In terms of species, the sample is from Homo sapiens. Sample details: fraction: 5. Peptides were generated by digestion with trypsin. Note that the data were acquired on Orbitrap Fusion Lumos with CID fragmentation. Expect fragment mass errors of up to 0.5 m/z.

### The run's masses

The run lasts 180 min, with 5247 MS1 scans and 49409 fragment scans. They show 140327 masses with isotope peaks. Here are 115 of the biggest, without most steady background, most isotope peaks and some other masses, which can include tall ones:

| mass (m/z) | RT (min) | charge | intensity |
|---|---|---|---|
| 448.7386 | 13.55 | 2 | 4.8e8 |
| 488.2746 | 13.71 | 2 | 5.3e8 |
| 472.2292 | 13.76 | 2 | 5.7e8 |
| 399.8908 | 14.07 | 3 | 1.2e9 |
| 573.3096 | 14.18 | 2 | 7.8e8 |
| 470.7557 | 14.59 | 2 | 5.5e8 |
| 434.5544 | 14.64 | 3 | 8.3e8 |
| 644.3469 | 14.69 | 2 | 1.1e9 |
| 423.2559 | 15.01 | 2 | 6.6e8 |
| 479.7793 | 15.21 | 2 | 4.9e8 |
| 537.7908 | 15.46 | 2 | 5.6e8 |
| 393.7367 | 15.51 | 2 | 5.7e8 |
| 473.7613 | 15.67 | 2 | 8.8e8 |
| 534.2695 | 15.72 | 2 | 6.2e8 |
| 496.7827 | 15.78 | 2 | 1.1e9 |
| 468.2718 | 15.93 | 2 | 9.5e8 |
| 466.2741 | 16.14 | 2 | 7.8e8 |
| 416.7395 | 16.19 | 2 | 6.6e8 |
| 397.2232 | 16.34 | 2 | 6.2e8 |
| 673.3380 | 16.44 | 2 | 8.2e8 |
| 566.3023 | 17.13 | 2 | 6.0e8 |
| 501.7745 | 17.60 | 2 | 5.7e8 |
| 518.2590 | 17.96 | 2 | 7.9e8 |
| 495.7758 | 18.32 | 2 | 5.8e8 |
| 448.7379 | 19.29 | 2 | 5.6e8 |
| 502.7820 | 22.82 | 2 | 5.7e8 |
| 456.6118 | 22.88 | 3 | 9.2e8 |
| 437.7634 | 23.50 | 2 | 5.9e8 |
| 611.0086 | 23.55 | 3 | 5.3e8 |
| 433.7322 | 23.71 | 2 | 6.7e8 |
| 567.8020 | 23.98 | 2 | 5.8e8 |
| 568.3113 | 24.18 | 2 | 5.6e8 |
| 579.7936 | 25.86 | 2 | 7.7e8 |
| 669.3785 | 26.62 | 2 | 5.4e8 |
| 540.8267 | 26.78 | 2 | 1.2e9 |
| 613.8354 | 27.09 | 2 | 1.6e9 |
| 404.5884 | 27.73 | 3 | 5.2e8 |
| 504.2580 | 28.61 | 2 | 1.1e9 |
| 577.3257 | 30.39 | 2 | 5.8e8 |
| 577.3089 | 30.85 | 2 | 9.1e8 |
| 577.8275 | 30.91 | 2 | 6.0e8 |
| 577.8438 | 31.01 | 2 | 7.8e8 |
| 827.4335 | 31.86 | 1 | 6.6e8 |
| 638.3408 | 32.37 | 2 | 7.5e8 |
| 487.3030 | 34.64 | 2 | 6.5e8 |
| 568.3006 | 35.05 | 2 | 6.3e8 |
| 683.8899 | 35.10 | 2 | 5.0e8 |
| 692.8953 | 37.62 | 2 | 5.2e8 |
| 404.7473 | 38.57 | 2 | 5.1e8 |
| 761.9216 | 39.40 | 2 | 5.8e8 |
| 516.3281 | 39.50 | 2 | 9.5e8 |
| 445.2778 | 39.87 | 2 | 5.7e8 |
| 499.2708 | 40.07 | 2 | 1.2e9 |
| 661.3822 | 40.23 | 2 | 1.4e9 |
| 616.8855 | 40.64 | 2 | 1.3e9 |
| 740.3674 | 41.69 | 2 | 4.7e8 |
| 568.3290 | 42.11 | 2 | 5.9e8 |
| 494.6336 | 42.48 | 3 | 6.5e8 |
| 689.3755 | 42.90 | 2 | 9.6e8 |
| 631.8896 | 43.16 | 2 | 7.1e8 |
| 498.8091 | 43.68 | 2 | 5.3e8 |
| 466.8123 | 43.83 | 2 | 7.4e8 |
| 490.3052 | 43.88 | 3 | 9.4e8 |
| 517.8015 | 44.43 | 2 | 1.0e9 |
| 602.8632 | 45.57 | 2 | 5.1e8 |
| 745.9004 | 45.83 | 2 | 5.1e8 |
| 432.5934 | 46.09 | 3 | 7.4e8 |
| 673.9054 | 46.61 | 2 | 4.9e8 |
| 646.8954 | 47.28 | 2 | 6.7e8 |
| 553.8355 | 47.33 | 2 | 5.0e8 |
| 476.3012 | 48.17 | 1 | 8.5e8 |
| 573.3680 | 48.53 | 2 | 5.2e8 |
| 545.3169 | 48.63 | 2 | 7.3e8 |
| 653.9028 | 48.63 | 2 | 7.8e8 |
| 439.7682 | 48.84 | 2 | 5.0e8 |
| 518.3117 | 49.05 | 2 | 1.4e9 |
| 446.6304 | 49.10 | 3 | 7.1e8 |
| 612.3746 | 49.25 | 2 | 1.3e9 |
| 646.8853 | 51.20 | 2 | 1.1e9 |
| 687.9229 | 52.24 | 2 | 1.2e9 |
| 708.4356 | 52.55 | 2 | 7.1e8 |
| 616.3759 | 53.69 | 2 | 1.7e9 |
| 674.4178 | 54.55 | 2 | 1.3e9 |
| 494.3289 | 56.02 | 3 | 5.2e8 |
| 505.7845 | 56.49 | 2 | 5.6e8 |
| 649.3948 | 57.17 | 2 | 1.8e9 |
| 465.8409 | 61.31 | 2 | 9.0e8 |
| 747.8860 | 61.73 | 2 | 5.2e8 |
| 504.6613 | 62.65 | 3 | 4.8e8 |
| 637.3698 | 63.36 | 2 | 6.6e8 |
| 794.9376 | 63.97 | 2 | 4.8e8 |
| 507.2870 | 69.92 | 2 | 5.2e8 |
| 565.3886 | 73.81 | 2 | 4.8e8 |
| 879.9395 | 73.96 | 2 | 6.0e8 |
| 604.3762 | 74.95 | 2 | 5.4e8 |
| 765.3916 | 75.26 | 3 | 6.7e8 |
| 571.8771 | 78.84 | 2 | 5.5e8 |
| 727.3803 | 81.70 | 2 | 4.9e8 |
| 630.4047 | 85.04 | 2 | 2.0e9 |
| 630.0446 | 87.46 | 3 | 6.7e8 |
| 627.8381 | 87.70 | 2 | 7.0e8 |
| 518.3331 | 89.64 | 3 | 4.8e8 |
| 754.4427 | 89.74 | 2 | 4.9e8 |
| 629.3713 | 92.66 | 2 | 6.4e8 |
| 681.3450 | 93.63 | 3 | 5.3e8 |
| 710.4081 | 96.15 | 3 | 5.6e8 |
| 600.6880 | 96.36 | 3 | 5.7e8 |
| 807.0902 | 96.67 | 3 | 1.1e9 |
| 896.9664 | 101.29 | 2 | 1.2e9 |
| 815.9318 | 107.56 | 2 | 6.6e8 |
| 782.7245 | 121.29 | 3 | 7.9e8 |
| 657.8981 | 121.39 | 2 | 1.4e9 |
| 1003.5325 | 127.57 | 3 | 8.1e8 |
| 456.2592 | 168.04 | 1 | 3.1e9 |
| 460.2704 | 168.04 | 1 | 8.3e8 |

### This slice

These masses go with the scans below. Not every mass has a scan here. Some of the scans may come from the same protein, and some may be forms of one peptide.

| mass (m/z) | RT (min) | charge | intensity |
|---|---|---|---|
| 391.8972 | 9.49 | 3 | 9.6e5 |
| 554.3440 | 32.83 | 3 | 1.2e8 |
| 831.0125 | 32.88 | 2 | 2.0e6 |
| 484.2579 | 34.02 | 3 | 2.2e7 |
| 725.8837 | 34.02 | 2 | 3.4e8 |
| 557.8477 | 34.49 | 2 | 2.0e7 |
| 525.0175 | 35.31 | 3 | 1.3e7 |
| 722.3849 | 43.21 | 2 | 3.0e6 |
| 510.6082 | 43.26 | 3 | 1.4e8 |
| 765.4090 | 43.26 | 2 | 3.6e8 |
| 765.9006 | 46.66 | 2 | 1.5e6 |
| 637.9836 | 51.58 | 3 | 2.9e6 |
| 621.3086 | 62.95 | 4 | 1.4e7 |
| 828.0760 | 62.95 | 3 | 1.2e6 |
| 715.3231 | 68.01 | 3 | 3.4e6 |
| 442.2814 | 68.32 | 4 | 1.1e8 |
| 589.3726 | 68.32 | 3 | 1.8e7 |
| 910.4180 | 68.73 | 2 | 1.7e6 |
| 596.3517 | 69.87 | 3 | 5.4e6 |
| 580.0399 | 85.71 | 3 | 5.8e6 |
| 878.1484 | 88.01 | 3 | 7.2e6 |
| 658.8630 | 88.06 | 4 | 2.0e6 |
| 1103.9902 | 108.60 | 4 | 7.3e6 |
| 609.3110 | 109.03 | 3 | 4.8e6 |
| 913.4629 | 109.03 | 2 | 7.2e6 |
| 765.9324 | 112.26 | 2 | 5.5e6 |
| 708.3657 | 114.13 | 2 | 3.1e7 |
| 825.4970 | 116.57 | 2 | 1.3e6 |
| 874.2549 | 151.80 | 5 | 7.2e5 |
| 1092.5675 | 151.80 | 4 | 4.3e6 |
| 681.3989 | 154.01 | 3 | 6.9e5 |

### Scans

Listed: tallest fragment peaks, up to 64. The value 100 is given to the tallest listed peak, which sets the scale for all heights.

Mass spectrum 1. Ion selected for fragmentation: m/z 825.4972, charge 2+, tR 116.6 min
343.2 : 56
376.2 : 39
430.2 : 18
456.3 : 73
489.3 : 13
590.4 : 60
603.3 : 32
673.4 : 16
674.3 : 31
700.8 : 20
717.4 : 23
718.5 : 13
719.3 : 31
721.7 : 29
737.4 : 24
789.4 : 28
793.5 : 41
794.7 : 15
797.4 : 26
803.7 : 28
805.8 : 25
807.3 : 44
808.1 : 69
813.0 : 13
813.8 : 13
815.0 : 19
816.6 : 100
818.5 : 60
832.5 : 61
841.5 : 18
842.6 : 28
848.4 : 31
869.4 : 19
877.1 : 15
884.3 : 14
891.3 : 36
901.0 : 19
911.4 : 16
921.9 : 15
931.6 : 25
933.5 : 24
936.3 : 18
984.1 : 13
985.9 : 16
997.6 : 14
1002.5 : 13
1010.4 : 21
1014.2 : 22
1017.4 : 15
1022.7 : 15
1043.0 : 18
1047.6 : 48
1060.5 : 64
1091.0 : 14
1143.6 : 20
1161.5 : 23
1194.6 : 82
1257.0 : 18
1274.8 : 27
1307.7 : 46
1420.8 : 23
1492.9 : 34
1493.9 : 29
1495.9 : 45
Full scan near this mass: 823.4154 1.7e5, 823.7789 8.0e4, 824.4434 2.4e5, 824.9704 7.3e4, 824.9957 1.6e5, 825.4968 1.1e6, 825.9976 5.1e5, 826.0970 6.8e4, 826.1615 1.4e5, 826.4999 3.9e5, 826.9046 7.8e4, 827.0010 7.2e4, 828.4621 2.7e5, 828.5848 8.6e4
Explained peaks:
y1 376.2
y2 489.3
y3 590.4
y4 719.3
y5 818.5
y6 933.5
y7 1047.6
y8 1194.6
y9 1307.7
b1 343.2
b2 456.3
b3 603.3
b4 717.4
b5 832.5
b6 931.6
b7 1060.5
b8 1161.5
b9 1274.8
b8-18 1143.6
prec-18^2+ 816.6
b4 13C 718.5
Leading candidate: (+229.16)-LLFNDVQ(+0.98)TLK(+229.16) (confidence 0.99)

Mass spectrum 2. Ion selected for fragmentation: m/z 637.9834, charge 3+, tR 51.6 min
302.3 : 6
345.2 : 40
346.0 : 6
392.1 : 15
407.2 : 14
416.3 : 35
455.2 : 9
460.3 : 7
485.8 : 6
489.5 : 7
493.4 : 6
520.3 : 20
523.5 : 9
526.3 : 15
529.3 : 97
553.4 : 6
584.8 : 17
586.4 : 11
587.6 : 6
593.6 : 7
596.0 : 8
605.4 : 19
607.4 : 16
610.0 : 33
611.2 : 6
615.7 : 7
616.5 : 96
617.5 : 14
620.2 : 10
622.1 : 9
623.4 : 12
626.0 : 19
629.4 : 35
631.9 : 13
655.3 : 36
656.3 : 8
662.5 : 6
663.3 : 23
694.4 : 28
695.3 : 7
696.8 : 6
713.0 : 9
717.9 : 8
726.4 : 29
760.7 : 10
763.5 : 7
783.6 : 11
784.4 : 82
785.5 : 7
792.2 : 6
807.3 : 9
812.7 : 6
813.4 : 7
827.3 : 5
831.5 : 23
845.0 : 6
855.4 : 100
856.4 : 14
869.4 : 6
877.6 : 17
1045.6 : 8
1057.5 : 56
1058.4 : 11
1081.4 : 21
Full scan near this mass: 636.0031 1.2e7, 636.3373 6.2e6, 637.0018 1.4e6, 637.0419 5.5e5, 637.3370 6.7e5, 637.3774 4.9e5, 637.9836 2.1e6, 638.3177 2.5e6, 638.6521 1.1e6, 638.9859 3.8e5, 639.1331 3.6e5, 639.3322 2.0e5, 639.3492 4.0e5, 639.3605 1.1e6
Explained peaks:
y3 345.2
y4 460.3
y5 607.4
y6 694.4
y7 831.5
y7^2+ 416.3
y9 1057.5
y9^2+ 529.3
y11^2+ 629.4
b3 455.2
b4 526.3
b5 655.3
b6 726.4
b7 855.4
b9 1081.4
b10^2+ 610.0
b13^2+ 784.4
b15^2+ 869.4
b12-18^2+ 717.9
b5 13C 656.3
y6 13C 695.3
b7 13C 856.4
y9 13C 1058.4
Leading candidate: (+229.16)-GPAAEAEPEHSFDGLR (confidence 0.99)

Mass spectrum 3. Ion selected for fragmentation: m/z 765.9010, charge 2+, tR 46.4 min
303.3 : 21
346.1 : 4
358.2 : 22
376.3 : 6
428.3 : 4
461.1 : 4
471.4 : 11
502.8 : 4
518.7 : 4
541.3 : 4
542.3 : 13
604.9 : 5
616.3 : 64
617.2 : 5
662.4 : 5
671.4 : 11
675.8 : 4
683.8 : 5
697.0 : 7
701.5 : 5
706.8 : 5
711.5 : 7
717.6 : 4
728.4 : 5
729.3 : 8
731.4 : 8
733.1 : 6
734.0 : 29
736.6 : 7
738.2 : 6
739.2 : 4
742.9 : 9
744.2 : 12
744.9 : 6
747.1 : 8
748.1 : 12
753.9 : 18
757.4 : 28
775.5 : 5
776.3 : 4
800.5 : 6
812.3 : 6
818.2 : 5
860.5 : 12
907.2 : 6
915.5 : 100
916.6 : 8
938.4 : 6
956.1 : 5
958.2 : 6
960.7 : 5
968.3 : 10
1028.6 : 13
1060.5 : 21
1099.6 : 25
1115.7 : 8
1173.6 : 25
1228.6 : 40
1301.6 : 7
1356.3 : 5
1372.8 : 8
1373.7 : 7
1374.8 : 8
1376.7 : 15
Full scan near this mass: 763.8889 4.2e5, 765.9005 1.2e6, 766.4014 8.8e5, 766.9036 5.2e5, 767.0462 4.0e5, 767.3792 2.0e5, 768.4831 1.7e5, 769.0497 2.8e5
Explained peaks:
y2 303.3
y5 616.3
y6 731.4
y7 860.5
y9 1060.5
y10 1173.6
b1 358.2
b2 471.4
b3 542.3
b4 671.4
b5 800.5
b6 915.5
b7 1028.6
b8 1099.6
b9 1228.6
y5 13C 617.2
b6 13C 916.6
Leading candidate: (+229.16)-QLAEEDLAQ(+0.98)QR (confidence 0.95)

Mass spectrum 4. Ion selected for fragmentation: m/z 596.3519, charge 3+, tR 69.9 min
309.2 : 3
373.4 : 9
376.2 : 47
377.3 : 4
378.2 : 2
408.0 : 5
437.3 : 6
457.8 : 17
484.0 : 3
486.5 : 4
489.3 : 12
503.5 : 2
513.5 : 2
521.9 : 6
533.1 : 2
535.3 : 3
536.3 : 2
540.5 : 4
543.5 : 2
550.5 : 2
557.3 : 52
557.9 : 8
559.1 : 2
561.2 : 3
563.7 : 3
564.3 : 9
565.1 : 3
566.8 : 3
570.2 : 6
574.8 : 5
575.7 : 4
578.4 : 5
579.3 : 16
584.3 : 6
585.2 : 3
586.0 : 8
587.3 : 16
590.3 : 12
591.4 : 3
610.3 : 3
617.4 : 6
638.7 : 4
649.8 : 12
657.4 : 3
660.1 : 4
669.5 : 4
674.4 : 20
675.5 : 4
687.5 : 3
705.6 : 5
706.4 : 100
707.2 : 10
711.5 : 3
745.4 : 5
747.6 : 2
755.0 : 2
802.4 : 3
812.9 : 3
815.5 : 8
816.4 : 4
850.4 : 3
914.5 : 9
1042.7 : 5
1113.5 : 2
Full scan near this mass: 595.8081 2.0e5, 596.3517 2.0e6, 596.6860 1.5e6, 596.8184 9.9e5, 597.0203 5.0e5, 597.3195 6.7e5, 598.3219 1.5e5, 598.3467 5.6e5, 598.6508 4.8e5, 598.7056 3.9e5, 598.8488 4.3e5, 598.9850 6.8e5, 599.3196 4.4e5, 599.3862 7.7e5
Explained peaks:
y1 376.2
y2 489.3
y3 617.4
y4 674.4
y5 745.4
y5^2+ 373.4
y6^2+ 437.3
b4 687.5
b6 815.5
b7 914.5
b7^2+ 457.8
b9^2+ 557.3
b11^2+ 649.8
b12^2+ 706.4
y4-17 657.4
prec-18^3+ 590.3
y1 13C 377.3
y4 13C 675.5
b6 13C 816.4
Leading candidate: (+229.16)-QSLEGAVQAGQLK(+229.16) (confidence 0.99)

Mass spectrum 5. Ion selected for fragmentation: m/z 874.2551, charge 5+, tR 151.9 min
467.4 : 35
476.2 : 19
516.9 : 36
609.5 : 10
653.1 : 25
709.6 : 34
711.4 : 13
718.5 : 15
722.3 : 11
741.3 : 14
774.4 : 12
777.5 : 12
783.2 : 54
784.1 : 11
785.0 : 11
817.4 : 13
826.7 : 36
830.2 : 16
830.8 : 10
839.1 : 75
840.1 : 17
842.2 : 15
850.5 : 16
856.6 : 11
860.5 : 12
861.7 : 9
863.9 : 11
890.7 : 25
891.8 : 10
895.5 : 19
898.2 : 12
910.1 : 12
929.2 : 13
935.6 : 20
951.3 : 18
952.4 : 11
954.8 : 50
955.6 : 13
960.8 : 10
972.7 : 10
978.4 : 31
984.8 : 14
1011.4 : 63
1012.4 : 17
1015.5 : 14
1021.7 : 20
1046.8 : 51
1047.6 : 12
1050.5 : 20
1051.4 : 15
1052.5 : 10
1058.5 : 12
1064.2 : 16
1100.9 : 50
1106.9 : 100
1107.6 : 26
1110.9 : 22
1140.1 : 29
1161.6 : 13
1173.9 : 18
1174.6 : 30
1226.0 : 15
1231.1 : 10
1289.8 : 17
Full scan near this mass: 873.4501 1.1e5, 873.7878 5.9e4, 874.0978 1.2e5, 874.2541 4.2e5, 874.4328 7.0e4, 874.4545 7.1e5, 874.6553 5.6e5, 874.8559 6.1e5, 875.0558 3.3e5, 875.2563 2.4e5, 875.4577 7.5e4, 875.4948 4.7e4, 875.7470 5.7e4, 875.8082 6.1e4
Explained peaks:
y8^2+ 609.5
y9^2+ 653.1
y10^2+ 709.6
y11^2+ 783.2
y12^2+ 826.7
y13^2+ 890.7
y14^2+ 954.8
y15^2+ 1011.4
y16^2+ 1046.8
y17^2+ 1110.9
y19^2+ 1226.0
y20^2+ 1289.8
y23^3+ 978.4
y26^3+ 1106.9
b4 722.3
b5 850.5
b7 1050.5
b12^2+ 839.1
b8-17 or y18^2+ 1161.6
b7 13C 1051.4
Leading candidate: (+229.16)-SEEM(+15.99)QTVQQEQLLQETQALQQSFLSEK(+229.16)DSLLQR (confidence 0.99)

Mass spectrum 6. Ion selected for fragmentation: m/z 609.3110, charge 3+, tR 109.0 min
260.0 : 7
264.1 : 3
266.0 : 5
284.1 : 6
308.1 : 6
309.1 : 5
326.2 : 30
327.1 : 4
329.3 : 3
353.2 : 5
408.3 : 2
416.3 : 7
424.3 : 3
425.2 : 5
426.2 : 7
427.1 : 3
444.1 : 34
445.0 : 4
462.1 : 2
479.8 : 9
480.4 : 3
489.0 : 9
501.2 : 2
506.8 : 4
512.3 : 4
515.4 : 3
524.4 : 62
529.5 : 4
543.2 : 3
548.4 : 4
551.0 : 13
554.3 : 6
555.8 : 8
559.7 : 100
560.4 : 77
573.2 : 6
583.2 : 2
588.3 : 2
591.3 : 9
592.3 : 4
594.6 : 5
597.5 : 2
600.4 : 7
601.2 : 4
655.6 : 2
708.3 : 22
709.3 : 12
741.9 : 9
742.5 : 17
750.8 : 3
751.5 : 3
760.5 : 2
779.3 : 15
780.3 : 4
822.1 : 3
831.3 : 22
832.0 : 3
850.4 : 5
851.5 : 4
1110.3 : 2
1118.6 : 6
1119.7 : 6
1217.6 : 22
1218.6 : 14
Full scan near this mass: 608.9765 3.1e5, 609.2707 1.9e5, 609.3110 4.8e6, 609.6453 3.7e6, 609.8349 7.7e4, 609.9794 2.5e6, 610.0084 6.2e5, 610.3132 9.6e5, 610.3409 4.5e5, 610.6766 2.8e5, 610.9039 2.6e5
Explained peaks:
y2 326.2
y3 425.2
y4 512.3
y6 708.3
y7 779.3
y8 850.4
b1 329.3
b3 529.5
b6 760.5
b8^2+ 489.0
b9^2+ 524.4
b10 1118.6
b10^2+ 559.7
b11 1217.6
b14^2+ 750.8
b15^2+ 831.3
y2-18 308.1
y5-18 591.3
b8-18^2+ 479.8
b10-18^2+ 551.0
b14-18^2+ 741.9
a4 588.3
y5-18 13C 592.3
y6 13C 709.3
y7 13C 780.3
b11 13C 1218.6
Leading candidate: (+229.16)-VLSSSGSEAAVPSVC(+57.02)F (confidence 0.99)

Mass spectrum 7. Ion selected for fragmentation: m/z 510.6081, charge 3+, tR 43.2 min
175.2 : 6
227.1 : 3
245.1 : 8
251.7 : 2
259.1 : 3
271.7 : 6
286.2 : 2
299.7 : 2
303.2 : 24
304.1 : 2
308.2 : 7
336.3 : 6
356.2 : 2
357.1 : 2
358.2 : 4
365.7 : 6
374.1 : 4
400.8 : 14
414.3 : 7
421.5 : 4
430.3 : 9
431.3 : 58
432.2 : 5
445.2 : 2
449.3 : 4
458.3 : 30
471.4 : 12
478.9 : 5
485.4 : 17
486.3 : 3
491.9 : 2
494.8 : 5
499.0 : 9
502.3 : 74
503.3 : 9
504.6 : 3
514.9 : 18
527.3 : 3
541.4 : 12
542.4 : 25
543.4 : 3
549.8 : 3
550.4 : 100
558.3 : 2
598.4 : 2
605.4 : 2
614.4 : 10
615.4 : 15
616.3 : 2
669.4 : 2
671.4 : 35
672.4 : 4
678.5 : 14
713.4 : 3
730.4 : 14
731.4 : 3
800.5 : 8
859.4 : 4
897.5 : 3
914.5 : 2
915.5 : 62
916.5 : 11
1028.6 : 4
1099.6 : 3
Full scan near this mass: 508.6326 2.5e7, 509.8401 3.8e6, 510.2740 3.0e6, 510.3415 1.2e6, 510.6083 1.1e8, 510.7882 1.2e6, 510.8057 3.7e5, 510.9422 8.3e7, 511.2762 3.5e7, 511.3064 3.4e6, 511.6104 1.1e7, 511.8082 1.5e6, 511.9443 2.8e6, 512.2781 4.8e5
Relative to scan 3, the neutral mass is about 0.98 Da lighter. Shared peaks include that scan's b2, b3, b4, b5, b6, b7, b8 and y2.
Explained peaks:
y1 175.2
y2 303.2
y3 431.3
y4 502.3
y5 615.4
y5^2+ 308.2
y6 730.4
y6^2+ 365.7
y7 859.4
y7^2+ 430.3
y8^2+ 494.8
b1 358.2
b2 471.4
b3 542.4
b4 671.4
b5 800.5
b5^2+ 400.8
b6 915.5
b6^2+ 458.3
b7 1028.6
b7^2+ 514.9
b8 1099.6
b8^2+ 550.4
b9^2+ 614.4
b10^2+ 678.5
y2-17 286.2
y3-17 414.3
y4-17 485.4
y6-17 713.4
b6-18 897.5
b6-18^2+ 449.3
b8-18^2+ 541.4
b9-18^2+ 605.4
b10-18^2+ 669.4
y3 13C 432.2
y4-17 13C 486.3
y4 13C 503.3
b3 13C 543.4
y5 13C 616.3
b4 13C 672.4
y6 13C 731.4
b6 13C 916.5
Leading candidate: (+229.16)-QLAEEDLAQQR (confidence 0.99)

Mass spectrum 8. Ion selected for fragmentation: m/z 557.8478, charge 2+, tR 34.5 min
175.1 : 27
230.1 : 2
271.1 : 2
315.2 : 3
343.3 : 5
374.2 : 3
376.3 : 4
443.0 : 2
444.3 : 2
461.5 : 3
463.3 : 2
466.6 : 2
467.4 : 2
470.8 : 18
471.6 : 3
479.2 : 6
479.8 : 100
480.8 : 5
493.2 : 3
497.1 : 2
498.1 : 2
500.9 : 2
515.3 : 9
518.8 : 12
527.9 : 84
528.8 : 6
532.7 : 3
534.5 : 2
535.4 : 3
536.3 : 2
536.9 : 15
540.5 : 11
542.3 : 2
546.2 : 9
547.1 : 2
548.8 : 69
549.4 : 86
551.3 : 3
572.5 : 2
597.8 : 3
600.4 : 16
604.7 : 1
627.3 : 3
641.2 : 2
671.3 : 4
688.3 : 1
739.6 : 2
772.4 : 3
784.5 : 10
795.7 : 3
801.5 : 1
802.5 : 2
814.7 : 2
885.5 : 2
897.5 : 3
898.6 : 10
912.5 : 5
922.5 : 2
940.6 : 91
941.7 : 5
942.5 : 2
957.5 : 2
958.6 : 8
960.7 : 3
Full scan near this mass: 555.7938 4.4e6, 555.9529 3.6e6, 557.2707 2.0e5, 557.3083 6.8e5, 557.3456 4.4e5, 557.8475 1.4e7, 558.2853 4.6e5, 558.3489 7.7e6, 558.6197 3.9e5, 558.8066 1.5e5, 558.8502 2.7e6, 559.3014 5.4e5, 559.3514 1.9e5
Explained peaks:
y1 175.1
y3 444.3
y4 515.3
y6 772.4
b1 343.3
b3 600.4
b4 671.3
b5 784.5
b6 940.6
b6^2+ 470.8
y5-17 627.3
a1 315.2
prec-18^2+ 548.8
b6 13C 941.7
Leading candidate: (+229.16)-LQEALRR (confidence 0.90); alternatively (+229.16)-LQEAIRR (confidence 0.05)

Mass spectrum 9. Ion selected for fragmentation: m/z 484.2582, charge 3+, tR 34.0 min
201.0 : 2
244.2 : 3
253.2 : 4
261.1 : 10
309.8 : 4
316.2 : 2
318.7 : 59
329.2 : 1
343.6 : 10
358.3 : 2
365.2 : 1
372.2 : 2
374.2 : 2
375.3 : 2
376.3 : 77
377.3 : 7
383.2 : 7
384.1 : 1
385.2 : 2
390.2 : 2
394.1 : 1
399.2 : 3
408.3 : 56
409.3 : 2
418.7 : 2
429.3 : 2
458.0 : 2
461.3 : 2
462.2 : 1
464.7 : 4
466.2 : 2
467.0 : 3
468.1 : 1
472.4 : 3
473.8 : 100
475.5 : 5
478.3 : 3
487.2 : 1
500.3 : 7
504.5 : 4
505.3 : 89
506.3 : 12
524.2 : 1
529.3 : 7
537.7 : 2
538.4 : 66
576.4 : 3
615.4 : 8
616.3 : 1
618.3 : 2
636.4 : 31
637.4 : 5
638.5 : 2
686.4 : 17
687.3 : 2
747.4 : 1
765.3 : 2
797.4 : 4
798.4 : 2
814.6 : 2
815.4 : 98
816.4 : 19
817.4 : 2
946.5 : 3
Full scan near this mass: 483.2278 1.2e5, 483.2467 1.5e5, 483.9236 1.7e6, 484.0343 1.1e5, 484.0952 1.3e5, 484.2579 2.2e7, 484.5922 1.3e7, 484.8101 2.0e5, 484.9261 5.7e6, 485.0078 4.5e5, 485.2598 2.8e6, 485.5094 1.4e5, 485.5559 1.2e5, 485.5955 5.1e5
Explained peaks:
y1 376.3
y2 505.3
y2^2+ 253.2
y3 636.4
y3^2+ 318.7
y4^2+ 383.2
y5^2+ 418.7
b2 429.3
b3 500.3
b4 615.4
b5 686.4
b5^2+ 343.6
b6 815.4
b6^2+ 408.3
b7 946.5
b7^2+ 473.8
b8^2+ 538.4
y3-18 618.3
b6-18 797.4
b6-18^2+ 399.2
b7-18^2+ 464.7
b8-18^2+ 529.3
a3 472.4
y1 13C 377.3
y2 13C 506.3
b4 13C 616.3
y3 13C 637.4
b5 13C 687.3
b6 13C 816.4
Leading candidate: (+229.16)-QAADAEMEK(+229.16) (confidence 0.99)

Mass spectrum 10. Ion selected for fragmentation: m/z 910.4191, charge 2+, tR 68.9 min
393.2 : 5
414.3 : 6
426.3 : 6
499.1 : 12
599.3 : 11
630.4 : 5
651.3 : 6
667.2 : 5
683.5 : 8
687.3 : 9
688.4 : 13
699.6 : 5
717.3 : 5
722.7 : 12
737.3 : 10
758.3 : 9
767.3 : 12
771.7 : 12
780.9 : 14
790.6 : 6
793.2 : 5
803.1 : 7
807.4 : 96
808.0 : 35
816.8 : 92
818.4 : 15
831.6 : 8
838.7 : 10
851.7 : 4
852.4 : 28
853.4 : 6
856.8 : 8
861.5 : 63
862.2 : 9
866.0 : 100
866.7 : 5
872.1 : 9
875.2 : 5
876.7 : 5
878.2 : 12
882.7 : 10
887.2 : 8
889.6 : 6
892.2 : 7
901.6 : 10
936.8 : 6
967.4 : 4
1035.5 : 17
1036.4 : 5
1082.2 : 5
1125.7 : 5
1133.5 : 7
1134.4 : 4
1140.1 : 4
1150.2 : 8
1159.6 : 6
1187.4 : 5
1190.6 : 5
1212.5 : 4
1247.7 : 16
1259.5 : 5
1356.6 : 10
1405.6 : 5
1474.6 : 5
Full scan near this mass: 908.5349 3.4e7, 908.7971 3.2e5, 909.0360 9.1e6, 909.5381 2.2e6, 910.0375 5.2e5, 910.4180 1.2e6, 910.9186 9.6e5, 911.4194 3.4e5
Explained peaks:
y7 630.4
y8 687.3
y10 967.4
y12 1125.7
y13 1212.5
y15 1356.6
b1 393.2
b9 1133.5
b10 1190.6
b11 1247.7
b9-98 1035.5
prec-98^2+ 861.5
prec-18^2+ 901.6
b9-98 13C 1036.4
b9 13C 1134.4
Leading candidate: (+229.16)-YASGSSAS(+79.97)LGGPESAVA (confidence 0.45); alternatively (+229.16)-YASGS(+79.97)SASLGGPESAVA (confidence 0.20); alternatively (+229.16)-YASGSS(+79.97)ASLGGPESAVA (confidence 0.15); alternatively (+229.16)-YAS(+79.97)GSSASLGGPESAVA (confidence 0.05)

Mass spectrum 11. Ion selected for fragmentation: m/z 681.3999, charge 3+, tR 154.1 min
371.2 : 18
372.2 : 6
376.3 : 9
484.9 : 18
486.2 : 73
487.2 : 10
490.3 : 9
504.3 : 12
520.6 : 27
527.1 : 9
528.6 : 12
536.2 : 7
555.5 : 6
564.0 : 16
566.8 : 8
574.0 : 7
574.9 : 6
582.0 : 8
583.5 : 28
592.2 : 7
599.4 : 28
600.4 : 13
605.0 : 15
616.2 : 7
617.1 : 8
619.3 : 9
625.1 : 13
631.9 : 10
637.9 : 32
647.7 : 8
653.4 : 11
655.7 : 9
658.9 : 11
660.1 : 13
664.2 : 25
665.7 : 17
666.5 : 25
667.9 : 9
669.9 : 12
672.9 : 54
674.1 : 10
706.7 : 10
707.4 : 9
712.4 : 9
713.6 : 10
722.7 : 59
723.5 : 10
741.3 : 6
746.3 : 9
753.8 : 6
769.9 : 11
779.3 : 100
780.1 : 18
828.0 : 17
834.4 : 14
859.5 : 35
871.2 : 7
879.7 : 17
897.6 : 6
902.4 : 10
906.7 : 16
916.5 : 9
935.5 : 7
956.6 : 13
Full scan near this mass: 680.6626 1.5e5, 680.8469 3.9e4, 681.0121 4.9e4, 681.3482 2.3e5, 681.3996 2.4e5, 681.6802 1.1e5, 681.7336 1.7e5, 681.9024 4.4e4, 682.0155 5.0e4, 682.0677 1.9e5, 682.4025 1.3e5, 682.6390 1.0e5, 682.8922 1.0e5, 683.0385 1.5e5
Explained peaks:
y3 371.2
y4 486.2
y5 599.4
y6 712.4
y7 859.5
y8 916.5
y13^2+ 672.9
b6 897.6
b8^2+ 520.6
b9^2+ 564.0
b12^2+ 722.7
b13^2+ 779.3
y3 13C 372.2
y4 13C 487.2
y5 13C 600.4
Leading candidate: (+229.16)-ILLEAQAASGFLLDPVR (confidence 0.99)

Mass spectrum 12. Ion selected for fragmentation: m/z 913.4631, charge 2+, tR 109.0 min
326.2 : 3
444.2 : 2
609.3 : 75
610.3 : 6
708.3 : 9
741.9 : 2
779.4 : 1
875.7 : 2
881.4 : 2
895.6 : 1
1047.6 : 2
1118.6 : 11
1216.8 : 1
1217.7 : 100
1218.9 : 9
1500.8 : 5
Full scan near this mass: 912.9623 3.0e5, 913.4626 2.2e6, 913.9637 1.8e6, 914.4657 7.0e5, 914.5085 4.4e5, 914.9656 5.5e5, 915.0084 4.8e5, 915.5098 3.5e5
Same neutral mass as scan 6, in a different charge state and at about the same time. Shared peaks include that scan's b10, b11, y2, y6 and y7.
Explained peaks:
y2 326.2
y5 609.3
y6 708.3
y7 779.4
b9 1047.6
b10 1118.6
b11 1217.7
b14 1500.8
y5 13C 610.3
Leading candidate: (+229.16)-VLSSSGSEAAVPSVC(+57.02)F (confidence 0.90)

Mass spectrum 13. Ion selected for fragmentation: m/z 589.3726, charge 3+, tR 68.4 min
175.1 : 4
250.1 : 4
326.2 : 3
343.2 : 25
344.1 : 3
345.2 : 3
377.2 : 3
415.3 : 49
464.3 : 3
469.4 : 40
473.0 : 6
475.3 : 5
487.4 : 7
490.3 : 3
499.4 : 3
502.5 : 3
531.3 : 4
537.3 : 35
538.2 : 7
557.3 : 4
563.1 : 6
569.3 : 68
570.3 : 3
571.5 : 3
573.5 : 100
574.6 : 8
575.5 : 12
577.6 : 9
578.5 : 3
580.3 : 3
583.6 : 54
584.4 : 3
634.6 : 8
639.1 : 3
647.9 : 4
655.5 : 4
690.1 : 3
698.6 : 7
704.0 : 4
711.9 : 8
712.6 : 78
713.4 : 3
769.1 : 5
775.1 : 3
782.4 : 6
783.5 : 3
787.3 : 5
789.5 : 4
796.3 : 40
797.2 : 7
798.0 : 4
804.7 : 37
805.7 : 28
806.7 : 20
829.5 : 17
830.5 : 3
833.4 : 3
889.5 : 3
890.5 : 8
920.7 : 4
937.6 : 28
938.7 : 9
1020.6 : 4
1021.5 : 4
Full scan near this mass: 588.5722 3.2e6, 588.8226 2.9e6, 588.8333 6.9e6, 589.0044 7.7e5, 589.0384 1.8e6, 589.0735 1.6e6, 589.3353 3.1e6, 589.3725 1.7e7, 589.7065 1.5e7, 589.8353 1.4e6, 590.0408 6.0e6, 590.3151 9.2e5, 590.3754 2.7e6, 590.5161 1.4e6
Explained peaks:
y1 175.1
y5 829.5
y5^2+ 415.3
y8^2+ 577.6
b2 499.4
b6 937.6
b6^2+ 469.4
b7^2+ 647.9
b10^2+ 796.3
a3 584.4
y3 or b1 343.2
y10^2+ or b8^2+ 712.6
prec-18^3+ 583.6
y5 13C 830.5
b6 13C 938.7
Leading candidate: (+229.16)-LRLPLDK(+229.16)EPAR (confidence 0.99)

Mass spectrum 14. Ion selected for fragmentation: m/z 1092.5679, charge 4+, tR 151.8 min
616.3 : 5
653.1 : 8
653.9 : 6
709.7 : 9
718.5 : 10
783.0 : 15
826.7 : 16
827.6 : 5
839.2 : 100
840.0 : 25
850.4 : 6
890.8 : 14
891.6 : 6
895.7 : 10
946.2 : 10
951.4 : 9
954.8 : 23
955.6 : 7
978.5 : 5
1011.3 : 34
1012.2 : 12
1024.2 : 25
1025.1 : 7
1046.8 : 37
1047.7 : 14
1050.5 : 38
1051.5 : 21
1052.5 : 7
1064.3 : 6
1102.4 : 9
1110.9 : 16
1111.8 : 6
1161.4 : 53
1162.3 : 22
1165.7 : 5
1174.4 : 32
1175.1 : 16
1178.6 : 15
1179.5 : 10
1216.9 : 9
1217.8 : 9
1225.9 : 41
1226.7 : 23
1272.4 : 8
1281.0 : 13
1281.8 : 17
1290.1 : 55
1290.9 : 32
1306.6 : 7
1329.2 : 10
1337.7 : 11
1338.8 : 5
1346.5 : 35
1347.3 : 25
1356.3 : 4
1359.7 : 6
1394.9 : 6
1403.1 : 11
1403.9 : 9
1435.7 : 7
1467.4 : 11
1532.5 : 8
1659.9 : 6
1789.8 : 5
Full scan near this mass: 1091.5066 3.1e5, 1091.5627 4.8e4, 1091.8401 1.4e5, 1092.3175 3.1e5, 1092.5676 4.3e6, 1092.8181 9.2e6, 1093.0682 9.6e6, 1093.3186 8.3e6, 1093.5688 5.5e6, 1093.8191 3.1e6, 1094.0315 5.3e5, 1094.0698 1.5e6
Same neutral mass as scan 5, at another charge and at about the same time. The peaks in common include that scan's y13^2+, y14^2+, y15^2+, y16^2+, y17^2+, y19^2+, y20^2+ and y23^3+.
Explained peaks:
y5 616.3
y8 1217.8
y9^2+ 653.1
y10^2+ 709.7
y12^2+ 826.7
y13^2+ 890.8
y14^2+ 954.8
y15^2+ 1011.3
y16^2+ 1046.8
y17^2+ 1110.9
y18^2+ 1161.4
y19^2+ 1225.9
y20^2+ 1290.1
y21^2+ 1346.5
y22^2+ 1403.1
y23^3+ 978.5
b5 850.4
b6 951.4
b7 1050.5
b8 1178.6
b9 1306.6
b10 1435.7
b10^2+ 718.5
b12^2+ 839.2
b13 1789.8
b13^2+ 895.7
b15^2+ 1024.2
b18^2+ 1174.4
b24^2+ 1532.5
y19-18^2+ 1216.9
b7 13C 1051.5
b8 13C 1179.5
Leading candidate: (+229.16)-SEEM(+15.99)QTVQQEQLLQETQALQQSFLSEK(+229.16)DSLLQR (confidence 0.99)

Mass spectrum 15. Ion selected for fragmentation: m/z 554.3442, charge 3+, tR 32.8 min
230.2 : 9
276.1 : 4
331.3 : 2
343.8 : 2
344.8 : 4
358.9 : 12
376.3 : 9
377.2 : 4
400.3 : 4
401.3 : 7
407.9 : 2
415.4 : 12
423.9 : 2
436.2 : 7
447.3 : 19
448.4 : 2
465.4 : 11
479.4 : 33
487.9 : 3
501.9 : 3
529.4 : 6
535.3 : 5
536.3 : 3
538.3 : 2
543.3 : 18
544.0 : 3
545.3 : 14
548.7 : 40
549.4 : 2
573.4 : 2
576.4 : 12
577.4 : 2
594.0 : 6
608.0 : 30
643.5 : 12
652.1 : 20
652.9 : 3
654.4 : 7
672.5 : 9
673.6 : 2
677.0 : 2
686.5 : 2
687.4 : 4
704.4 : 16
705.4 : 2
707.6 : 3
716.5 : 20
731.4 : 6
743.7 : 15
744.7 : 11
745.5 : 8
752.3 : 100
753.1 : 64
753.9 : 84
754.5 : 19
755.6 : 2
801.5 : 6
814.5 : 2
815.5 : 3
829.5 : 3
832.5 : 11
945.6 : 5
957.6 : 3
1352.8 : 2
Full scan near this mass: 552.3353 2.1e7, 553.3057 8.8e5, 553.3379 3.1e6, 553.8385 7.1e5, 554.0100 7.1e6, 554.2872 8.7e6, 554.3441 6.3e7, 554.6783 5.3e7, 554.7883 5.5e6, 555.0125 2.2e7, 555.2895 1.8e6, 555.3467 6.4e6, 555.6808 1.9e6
Explained peaks:
y1 376.3
y2 447.3
y3 576.4
y4 704.4
y5 832.5
y6 945.6
y7^2+ 652.1
b2 716.5
b2^2+ 358.9
b3 829.5
b3^2+ 415.4
b4 957.6
b4^2+ 479.4
b5^2+ 543.3
b6^2+ 608.0
b7^2+ 643.5
y4-18 686.5
y4-17 687.4
y5-18 814.5
y5-17 815.5
a1 331.3
prec-18^3+ 548.7
y2 13C 448.4
y3 13C 577.4
y4 13C 705.4
Leading candidate: (+229.16)-EK(+229.16)LQQEAK(+229.16) (confidence 0.99)

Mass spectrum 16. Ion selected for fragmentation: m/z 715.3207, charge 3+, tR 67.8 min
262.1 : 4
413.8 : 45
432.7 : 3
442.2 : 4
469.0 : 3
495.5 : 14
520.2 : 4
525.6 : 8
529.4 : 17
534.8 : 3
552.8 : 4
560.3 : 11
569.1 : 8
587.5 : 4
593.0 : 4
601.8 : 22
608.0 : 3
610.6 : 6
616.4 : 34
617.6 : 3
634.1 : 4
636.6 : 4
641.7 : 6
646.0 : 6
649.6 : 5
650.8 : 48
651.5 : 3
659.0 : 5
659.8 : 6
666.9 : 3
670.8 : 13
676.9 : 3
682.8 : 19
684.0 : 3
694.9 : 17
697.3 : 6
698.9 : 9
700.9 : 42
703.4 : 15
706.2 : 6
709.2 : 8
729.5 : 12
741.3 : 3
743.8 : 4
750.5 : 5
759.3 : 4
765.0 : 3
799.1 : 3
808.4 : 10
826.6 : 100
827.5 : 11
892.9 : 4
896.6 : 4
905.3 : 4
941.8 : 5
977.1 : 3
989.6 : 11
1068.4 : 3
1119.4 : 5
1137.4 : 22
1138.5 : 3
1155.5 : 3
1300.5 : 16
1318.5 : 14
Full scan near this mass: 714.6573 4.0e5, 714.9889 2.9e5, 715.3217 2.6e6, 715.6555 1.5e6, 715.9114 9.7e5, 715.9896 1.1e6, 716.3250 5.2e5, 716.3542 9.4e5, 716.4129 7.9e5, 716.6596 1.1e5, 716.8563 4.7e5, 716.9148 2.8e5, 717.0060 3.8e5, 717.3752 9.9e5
Explained peaks:
y2 262.1
y5 529.4
y6 616.4
y7 729.5
y8 826.6
y8^2+ 413.8
y9 989.6
y9^2+ 495.5
b8 1068.4
b9 1155.5
b10 1318.5
b12^2+ 765.0
b9-18 1137.4
b10-18 1300.5
b10-18^2+ 650.8
b13-98^2+ 759.3
prec-98^3+ 682.8
y8 13C 827.5
b9-18 13C 1138.5
Leading candidate: (+229.16)-SS(+79.97)S(+79.97)VGSSSSYPISPAVSR (confidence 0.30); alternatively (+229.16)-S(+79.97)S(+79.97)SVGSSSSYPISPAVSR (confidence 0.20); alternatively (+229.16)-S(+79.97)SS(+79.97)VGSSSSYPISPAVSR (confidence 0.15); alternatively (+229.16)-SS(+79.97)SVGS(+79.97)SSSYPISPAVSR (confidence 0.05)

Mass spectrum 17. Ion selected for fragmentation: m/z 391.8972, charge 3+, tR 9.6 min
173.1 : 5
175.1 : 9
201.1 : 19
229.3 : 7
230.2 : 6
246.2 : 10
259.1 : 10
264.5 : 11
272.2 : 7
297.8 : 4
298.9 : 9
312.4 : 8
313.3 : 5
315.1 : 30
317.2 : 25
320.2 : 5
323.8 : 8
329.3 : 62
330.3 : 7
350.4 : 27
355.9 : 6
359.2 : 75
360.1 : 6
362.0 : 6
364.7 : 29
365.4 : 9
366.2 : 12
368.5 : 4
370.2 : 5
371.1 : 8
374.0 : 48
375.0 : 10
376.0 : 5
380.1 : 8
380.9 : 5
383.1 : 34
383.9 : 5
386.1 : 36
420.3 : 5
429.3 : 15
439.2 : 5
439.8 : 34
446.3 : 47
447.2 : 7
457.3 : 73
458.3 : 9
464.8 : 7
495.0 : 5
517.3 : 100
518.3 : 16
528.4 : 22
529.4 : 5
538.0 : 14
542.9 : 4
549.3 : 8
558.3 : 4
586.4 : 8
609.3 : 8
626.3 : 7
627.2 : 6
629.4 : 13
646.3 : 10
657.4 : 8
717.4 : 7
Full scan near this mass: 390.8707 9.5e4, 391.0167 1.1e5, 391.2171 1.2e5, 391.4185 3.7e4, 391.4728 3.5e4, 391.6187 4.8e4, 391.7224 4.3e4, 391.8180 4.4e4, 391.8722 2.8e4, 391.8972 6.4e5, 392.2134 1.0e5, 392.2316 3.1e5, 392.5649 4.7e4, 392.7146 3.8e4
Explained peaks:
y1 175.1
y2 246.2
y3 317.2
y4 446.3
y5 517.3
y5^2+ 259.1
y6 646.3
y6^2+ 323.8
y7 717.4
y7^2+ 359.2
y8^2+ 538.0
b2 457.3
b3 528.4
b4 657.4
b4^2+ 329.3
b5^2+ 364.7
b7^2+ 464.8
b6^2+ or a2 429.3
prec-18^3+ 386.1
y4 13C 447.2
b2 13C 458.3
y5 13C 518.3
b3 13C 529.4
Leading candidate: VK(+229.16)AEAEAAR (confidence 0.99)

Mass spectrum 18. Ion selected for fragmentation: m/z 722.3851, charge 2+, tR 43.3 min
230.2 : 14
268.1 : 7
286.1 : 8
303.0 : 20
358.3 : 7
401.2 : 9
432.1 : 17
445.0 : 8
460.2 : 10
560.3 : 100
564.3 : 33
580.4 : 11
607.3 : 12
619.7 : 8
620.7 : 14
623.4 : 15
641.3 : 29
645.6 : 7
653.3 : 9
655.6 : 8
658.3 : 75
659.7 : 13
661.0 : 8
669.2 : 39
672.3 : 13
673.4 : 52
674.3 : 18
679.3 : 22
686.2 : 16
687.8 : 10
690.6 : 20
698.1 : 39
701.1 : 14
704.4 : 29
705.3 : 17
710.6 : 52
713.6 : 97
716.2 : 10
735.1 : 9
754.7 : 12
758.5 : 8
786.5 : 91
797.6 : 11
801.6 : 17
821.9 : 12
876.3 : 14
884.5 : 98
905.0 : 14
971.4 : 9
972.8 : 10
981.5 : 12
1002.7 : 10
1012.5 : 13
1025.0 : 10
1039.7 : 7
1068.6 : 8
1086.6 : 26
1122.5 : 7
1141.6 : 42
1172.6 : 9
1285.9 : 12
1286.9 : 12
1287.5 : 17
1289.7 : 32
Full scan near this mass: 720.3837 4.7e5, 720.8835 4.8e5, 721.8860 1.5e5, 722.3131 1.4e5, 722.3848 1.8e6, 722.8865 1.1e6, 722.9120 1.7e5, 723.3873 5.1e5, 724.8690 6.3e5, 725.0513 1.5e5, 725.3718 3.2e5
Explained peaks:
y2 303.0
y3 432.1
y5 658.3
y7 884.5
y9 1086.6
b1 358.3
b3 560.3
b4 673.4
b5 786.5
b7 1012.5
b8 1141.6
y2-17 286.1
y5-17 641.3
y8-18 981.5
y9-18 1068.6
a5 758.5
prec-18^2+ 713.6
b4 13C 674.3
Leading candidate: (+229.16)-QSDLIPEEQR (confidence 0.99)

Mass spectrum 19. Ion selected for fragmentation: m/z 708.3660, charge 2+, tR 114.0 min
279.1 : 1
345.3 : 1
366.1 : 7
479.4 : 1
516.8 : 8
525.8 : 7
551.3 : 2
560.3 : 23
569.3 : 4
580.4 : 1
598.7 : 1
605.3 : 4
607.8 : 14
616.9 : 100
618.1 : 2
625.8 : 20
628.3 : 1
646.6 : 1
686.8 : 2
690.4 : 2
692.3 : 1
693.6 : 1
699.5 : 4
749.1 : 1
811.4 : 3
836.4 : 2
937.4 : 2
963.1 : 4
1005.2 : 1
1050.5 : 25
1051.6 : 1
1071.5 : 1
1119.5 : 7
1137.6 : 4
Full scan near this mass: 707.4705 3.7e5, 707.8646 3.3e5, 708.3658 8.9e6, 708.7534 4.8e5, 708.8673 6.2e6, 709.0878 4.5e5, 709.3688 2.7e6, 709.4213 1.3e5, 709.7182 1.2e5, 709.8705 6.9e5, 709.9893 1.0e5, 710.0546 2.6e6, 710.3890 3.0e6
Explained peaks:
y3 366.1
y8 811.4
b3 605.3
b4 692.3
b6 836.4
b7 937.4
b8 1050.5
b9 1137.6
b9-18 1119.5
prec-18^2+ 699.5
b8 13C 1051.6
Leading candidate: (+229.16)-DPYSGSTISLF (confidence 0.99)

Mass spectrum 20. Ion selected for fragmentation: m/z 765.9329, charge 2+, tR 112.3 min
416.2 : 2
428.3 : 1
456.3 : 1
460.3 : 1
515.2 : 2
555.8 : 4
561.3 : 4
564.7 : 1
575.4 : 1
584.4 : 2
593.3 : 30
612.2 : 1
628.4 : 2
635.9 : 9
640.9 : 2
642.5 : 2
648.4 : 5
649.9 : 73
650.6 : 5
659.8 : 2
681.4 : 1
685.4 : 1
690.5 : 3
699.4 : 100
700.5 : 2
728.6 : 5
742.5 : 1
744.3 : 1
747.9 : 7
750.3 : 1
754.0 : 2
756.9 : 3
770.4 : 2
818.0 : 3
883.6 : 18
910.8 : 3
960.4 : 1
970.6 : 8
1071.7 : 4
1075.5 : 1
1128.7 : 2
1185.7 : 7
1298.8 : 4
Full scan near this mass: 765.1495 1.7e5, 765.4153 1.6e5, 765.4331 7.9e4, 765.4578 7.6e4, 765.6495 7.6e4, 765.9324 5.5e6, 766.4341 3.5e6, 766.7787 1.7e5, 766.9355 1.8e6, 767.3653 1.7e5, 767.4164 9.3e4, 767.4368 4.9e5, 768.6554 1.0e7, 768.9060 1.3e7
Explained peaks:
y5 460.3
y6 561.3
y7 648.4
b4 642.5
b6 883.6
b7 970.6
b8 1071.7
b9 1128.7
b10 1185.7
b11 1298.8
prec-18^2+ 756.9
Leading candidate: (+229.16)-LLDAQLSTGGIVD (confidence 0.90)

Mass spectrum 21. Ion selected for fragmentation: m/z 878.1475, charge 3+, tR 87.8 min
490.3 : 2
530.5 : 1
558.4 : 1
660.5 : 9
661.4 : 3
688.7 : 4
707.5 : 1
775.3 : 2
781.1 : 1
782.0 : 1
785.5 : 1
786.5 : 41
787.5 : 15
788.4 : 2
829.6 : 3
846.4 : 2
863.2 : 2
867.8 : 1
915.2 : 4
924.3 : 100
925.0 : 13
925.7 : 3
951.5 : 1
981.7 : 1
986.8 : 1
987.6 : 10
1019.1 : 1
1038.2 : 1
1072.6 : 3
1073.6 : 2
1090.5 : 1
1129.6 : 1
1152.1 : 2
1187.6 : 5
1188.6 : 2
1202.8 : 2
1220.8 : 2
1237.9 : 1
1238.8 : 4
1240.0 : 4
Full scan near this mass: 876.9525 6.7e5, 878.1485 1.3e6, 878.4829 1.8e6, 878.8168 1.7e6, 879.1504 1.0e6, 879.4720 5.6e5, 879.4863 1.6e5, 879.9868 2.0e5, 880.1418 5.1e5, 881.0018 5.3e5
Explained peaks:
y4 660.5
y8 1072.6
y10^2+ 688.7
y15^2+ 924.3
b6 786.5
b14^2+ 829.6
y15-18^2+ 915.2
y4 13C 661.4
b6 13C 787.5
y8 13C 1073.6
Leading candidate: (+229.16)-TGGIIDPSTGERFPVTDAVNK(+229.16) (confidence 0.99)

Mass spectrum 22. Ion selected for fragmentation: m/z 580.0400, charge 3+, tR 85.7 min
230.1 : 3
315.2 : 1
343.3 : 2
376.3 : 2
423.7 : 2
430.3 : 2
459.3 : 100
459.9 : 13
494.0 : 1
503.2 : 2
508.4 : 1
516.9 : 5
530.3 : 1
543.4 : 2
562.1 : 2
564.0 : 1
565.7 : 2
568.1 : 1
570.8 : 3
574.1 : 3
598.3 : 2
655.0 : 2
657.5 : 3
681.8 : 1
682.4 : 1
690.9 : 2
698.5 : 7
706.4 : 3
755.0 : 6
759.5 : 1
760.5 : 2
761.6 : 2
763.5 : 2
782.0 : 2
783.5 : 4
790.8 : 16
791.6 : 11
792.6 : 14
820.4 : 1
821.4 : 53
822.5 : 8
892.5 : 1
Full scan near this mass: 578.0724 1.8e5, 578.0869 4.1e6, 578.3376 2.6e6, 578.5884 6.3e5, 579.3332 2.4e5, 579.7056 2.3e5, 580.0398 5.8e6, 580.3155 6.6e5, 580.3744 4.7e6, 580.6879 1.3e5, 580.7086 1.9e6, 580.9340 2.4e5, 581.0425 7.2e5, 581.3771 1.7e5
Explained peaks:
y1 376.3
y4^2+ 459.3
y5^2+ 516.9
y8^2+ 698.5
b3 543.4
b4 706.4
b5 821.4
b6 892.5
prec-18^3+ 574.1
b5 13C 822.5
Leading candidate: (+229.16)-LSIYN(+0.98)ALK(+229.16)K(+229.16) (confidence 0.98)

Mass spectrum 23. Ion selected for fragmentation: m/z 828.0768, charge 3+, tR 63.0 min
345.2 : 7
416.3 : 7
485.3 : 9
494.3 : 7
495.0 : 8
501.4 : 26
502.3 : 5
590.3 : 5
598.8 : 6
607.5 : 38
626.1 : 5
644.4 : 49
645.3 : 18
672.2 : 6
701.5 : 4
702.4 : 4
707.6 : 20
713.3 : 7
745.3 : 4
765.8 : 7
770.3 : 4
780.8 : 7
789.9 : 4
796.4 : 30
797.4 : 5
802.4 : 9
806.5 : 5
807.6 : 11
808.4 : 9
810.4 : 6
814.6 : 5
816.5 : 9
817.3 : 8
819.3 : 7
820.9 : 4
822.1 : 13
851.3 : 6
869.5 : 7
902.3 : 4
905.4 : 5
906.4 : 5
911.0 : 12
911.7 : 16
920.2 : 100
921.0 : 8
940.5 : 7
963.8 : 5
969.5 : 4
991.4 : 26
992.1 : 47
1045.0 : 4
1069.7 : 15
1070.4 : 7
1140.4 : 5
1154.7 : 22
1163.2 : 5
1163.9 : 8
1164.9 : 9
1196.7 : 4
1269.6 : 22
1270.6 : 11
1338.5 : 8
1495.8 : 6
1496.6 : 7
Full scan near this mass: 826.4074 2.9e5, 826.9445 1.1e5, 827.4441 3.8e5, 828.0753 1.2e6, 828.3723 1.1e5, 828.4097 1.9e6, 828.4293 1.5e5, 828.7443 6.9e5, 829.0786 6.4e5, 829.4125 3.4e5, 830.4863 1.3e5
Explained peaks:
y4 501.4
y8^2+ 494.3
y10^2+ 607.5
y12^2+ 707.6
y14^2+ 807.6
y17^2+ 920.2
b1 345.2
b2 416.3
b4 644.4
b5 701.5
b7 869.5
b8 940.5
b10 1140.4
b11 1269.6
b13 1495.8
b17^2+ 991.4
b20^2+ 1154.7
y6-18 745.3
y8-18 969.5
y17-18^2+ 911.0
y20^2+ or b9 1069.7
prec-18^3+ 822.1
y4 13C 502.3
b4 13C 645.3
b11 13C 1270.6
Leading candidate: (+229.16)-DALDGPAAEAEPEHSFDGLRR (confidence 0.99)

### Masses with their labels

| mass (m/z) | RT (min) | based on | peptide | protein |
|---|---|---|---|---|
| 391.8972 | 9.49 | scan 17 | VK(+229.16)AEAEAAR | PLEC |
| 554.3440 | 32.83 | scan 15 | (+229.16)-EK(+229.16)LQQEAK(+229.16) | PLEC |
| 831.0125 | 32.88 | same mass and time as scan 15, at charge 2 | (+229.16)-EK(+229.16)LQQEAK(+229.16) | PLEC |
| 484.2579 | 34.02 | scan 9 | (+229.16)-QAADAEMEK(+229.16) | PLEC |
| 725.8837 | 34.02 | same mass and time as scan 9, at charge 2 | (+229.16)-QAADAEMEK(+229.16) | PLEC |
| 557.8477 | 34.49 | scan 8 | (+229.16)-LQEALRR | PLEC (or a close relative) |
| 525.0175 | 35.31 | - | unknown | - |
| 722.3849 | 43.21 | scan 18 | (+229.16)-QSDLIPEEQR | PLEC |
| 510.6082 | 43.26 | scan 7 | (+229.16)-QLAEEDLAQQR | PLEC |
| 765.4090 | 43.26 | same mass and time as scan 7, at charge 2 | (+229.16)-QLAEEDLAQQR | PLEC |
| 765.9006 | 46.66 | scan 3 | (+229.16)-QLAEEDLAQ(+0.98)QR | PLEC |
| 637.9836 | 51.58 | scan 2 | (+229.16)-GPAAEAEPEHSFDGLR | PLEC |
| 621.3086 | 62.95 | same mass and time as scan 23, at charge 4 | (+229.16)-DALDGPAAEAEPEHSFDGLRR | PLEC |
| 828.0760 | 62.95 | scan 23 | (+229.16)-DALDGPAAEAEPEHSFDGLRR | PLEC |
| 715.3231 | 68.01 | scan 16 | (+229.16)-SS(+79.97)S(+79.97)VGSSSSYPISPAVSR (only a guess) | PLEC, if the peptide is right |
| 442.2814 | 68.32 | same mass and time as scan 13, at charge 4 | (+229.16)-LRLPLDK(+229.16)EPAR | PLEC |
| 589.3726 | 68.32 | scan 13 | (+229.16)-LRLPLDK(+229.16)EPAR | PLEC |
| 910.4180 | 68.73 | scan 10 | (+229.16)-YASGSSAS(+79.97)LGGPESAVA (site uncertain) | PLEC |
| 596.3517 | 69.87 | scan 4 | (+229.16)-QSLEGAVQAGQLK(+229.16) | PLEC |
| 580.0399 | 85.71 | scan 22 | (+229.16)-LSIYN(+0.98)ALK(+229.16)K(+229.16) | PLEC |
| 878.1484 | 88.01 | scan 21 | (+229.16)-TGGIIDPSTGERFPVTDAVNK(+229.16) | PLEC |
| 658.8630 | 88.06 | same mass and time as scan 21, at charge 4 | (+229.16)-TGGIIDPSTGERFPVTDAVNK(+229.16) | PLEC |
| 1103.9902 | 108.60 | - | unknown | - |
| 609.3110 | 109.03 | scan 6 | (+229.16)-VLSSSGSEAAVPSVC(+57.02)F | PLEC |
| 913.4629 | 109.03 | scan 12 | (+229.16)-VLSSSGSEAAVPSVC(+57.02)F | PLEC |
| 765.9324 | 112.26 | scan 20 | (+229.16)-LLDAQLSTGGIVD | PLEC |
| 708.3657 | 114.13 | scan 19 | (+229.16)-DPYSGSTISLF | PLEC |
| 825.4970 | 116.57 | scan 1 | (+229.16)-LLFNDVQ(+0.98)TLK(+229.16) | PLEC |
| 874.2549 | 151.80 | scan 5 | (+229.16)-SEEM(+15.99)QTVQQEQLLQETQALQQSFLSEK(+229.16)DSLLQR | PLEC |
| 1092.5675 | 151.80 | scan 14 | (+229.16)-SEEM(+15.99)QTVQQEQLLQETQALQQSFLSEK(+229.16)DSLLQR | PLEC |
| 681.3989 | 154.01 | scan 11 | (+229.16)-ILLEAQAASGFLLDPVR | PLEC |

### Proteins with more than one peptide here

- Scans 1, 2, 3, 4, 5, 6, 7, 8, 9, 10, 11, 12, 13, 14, 15, 17, 18, 19, 20, 21, 22 and 23: 19 peptides of Plectin (PLEC, Q15149). These scans cover residues 481-493, 588-597, 878-884, 978-993, 1144-1154, 1658-1666, 2298-2306, 2432-2442, 2597-2604, 2610-2642, 2768-2788, 2865-2881, 3175-3183, 3270-3282, 3575-3585, 3729-3738, 4455-4475 and 4668-4684 of its 4684 residues. 1 of the peptides could also come from a close relative. Scan 16 may belong here too.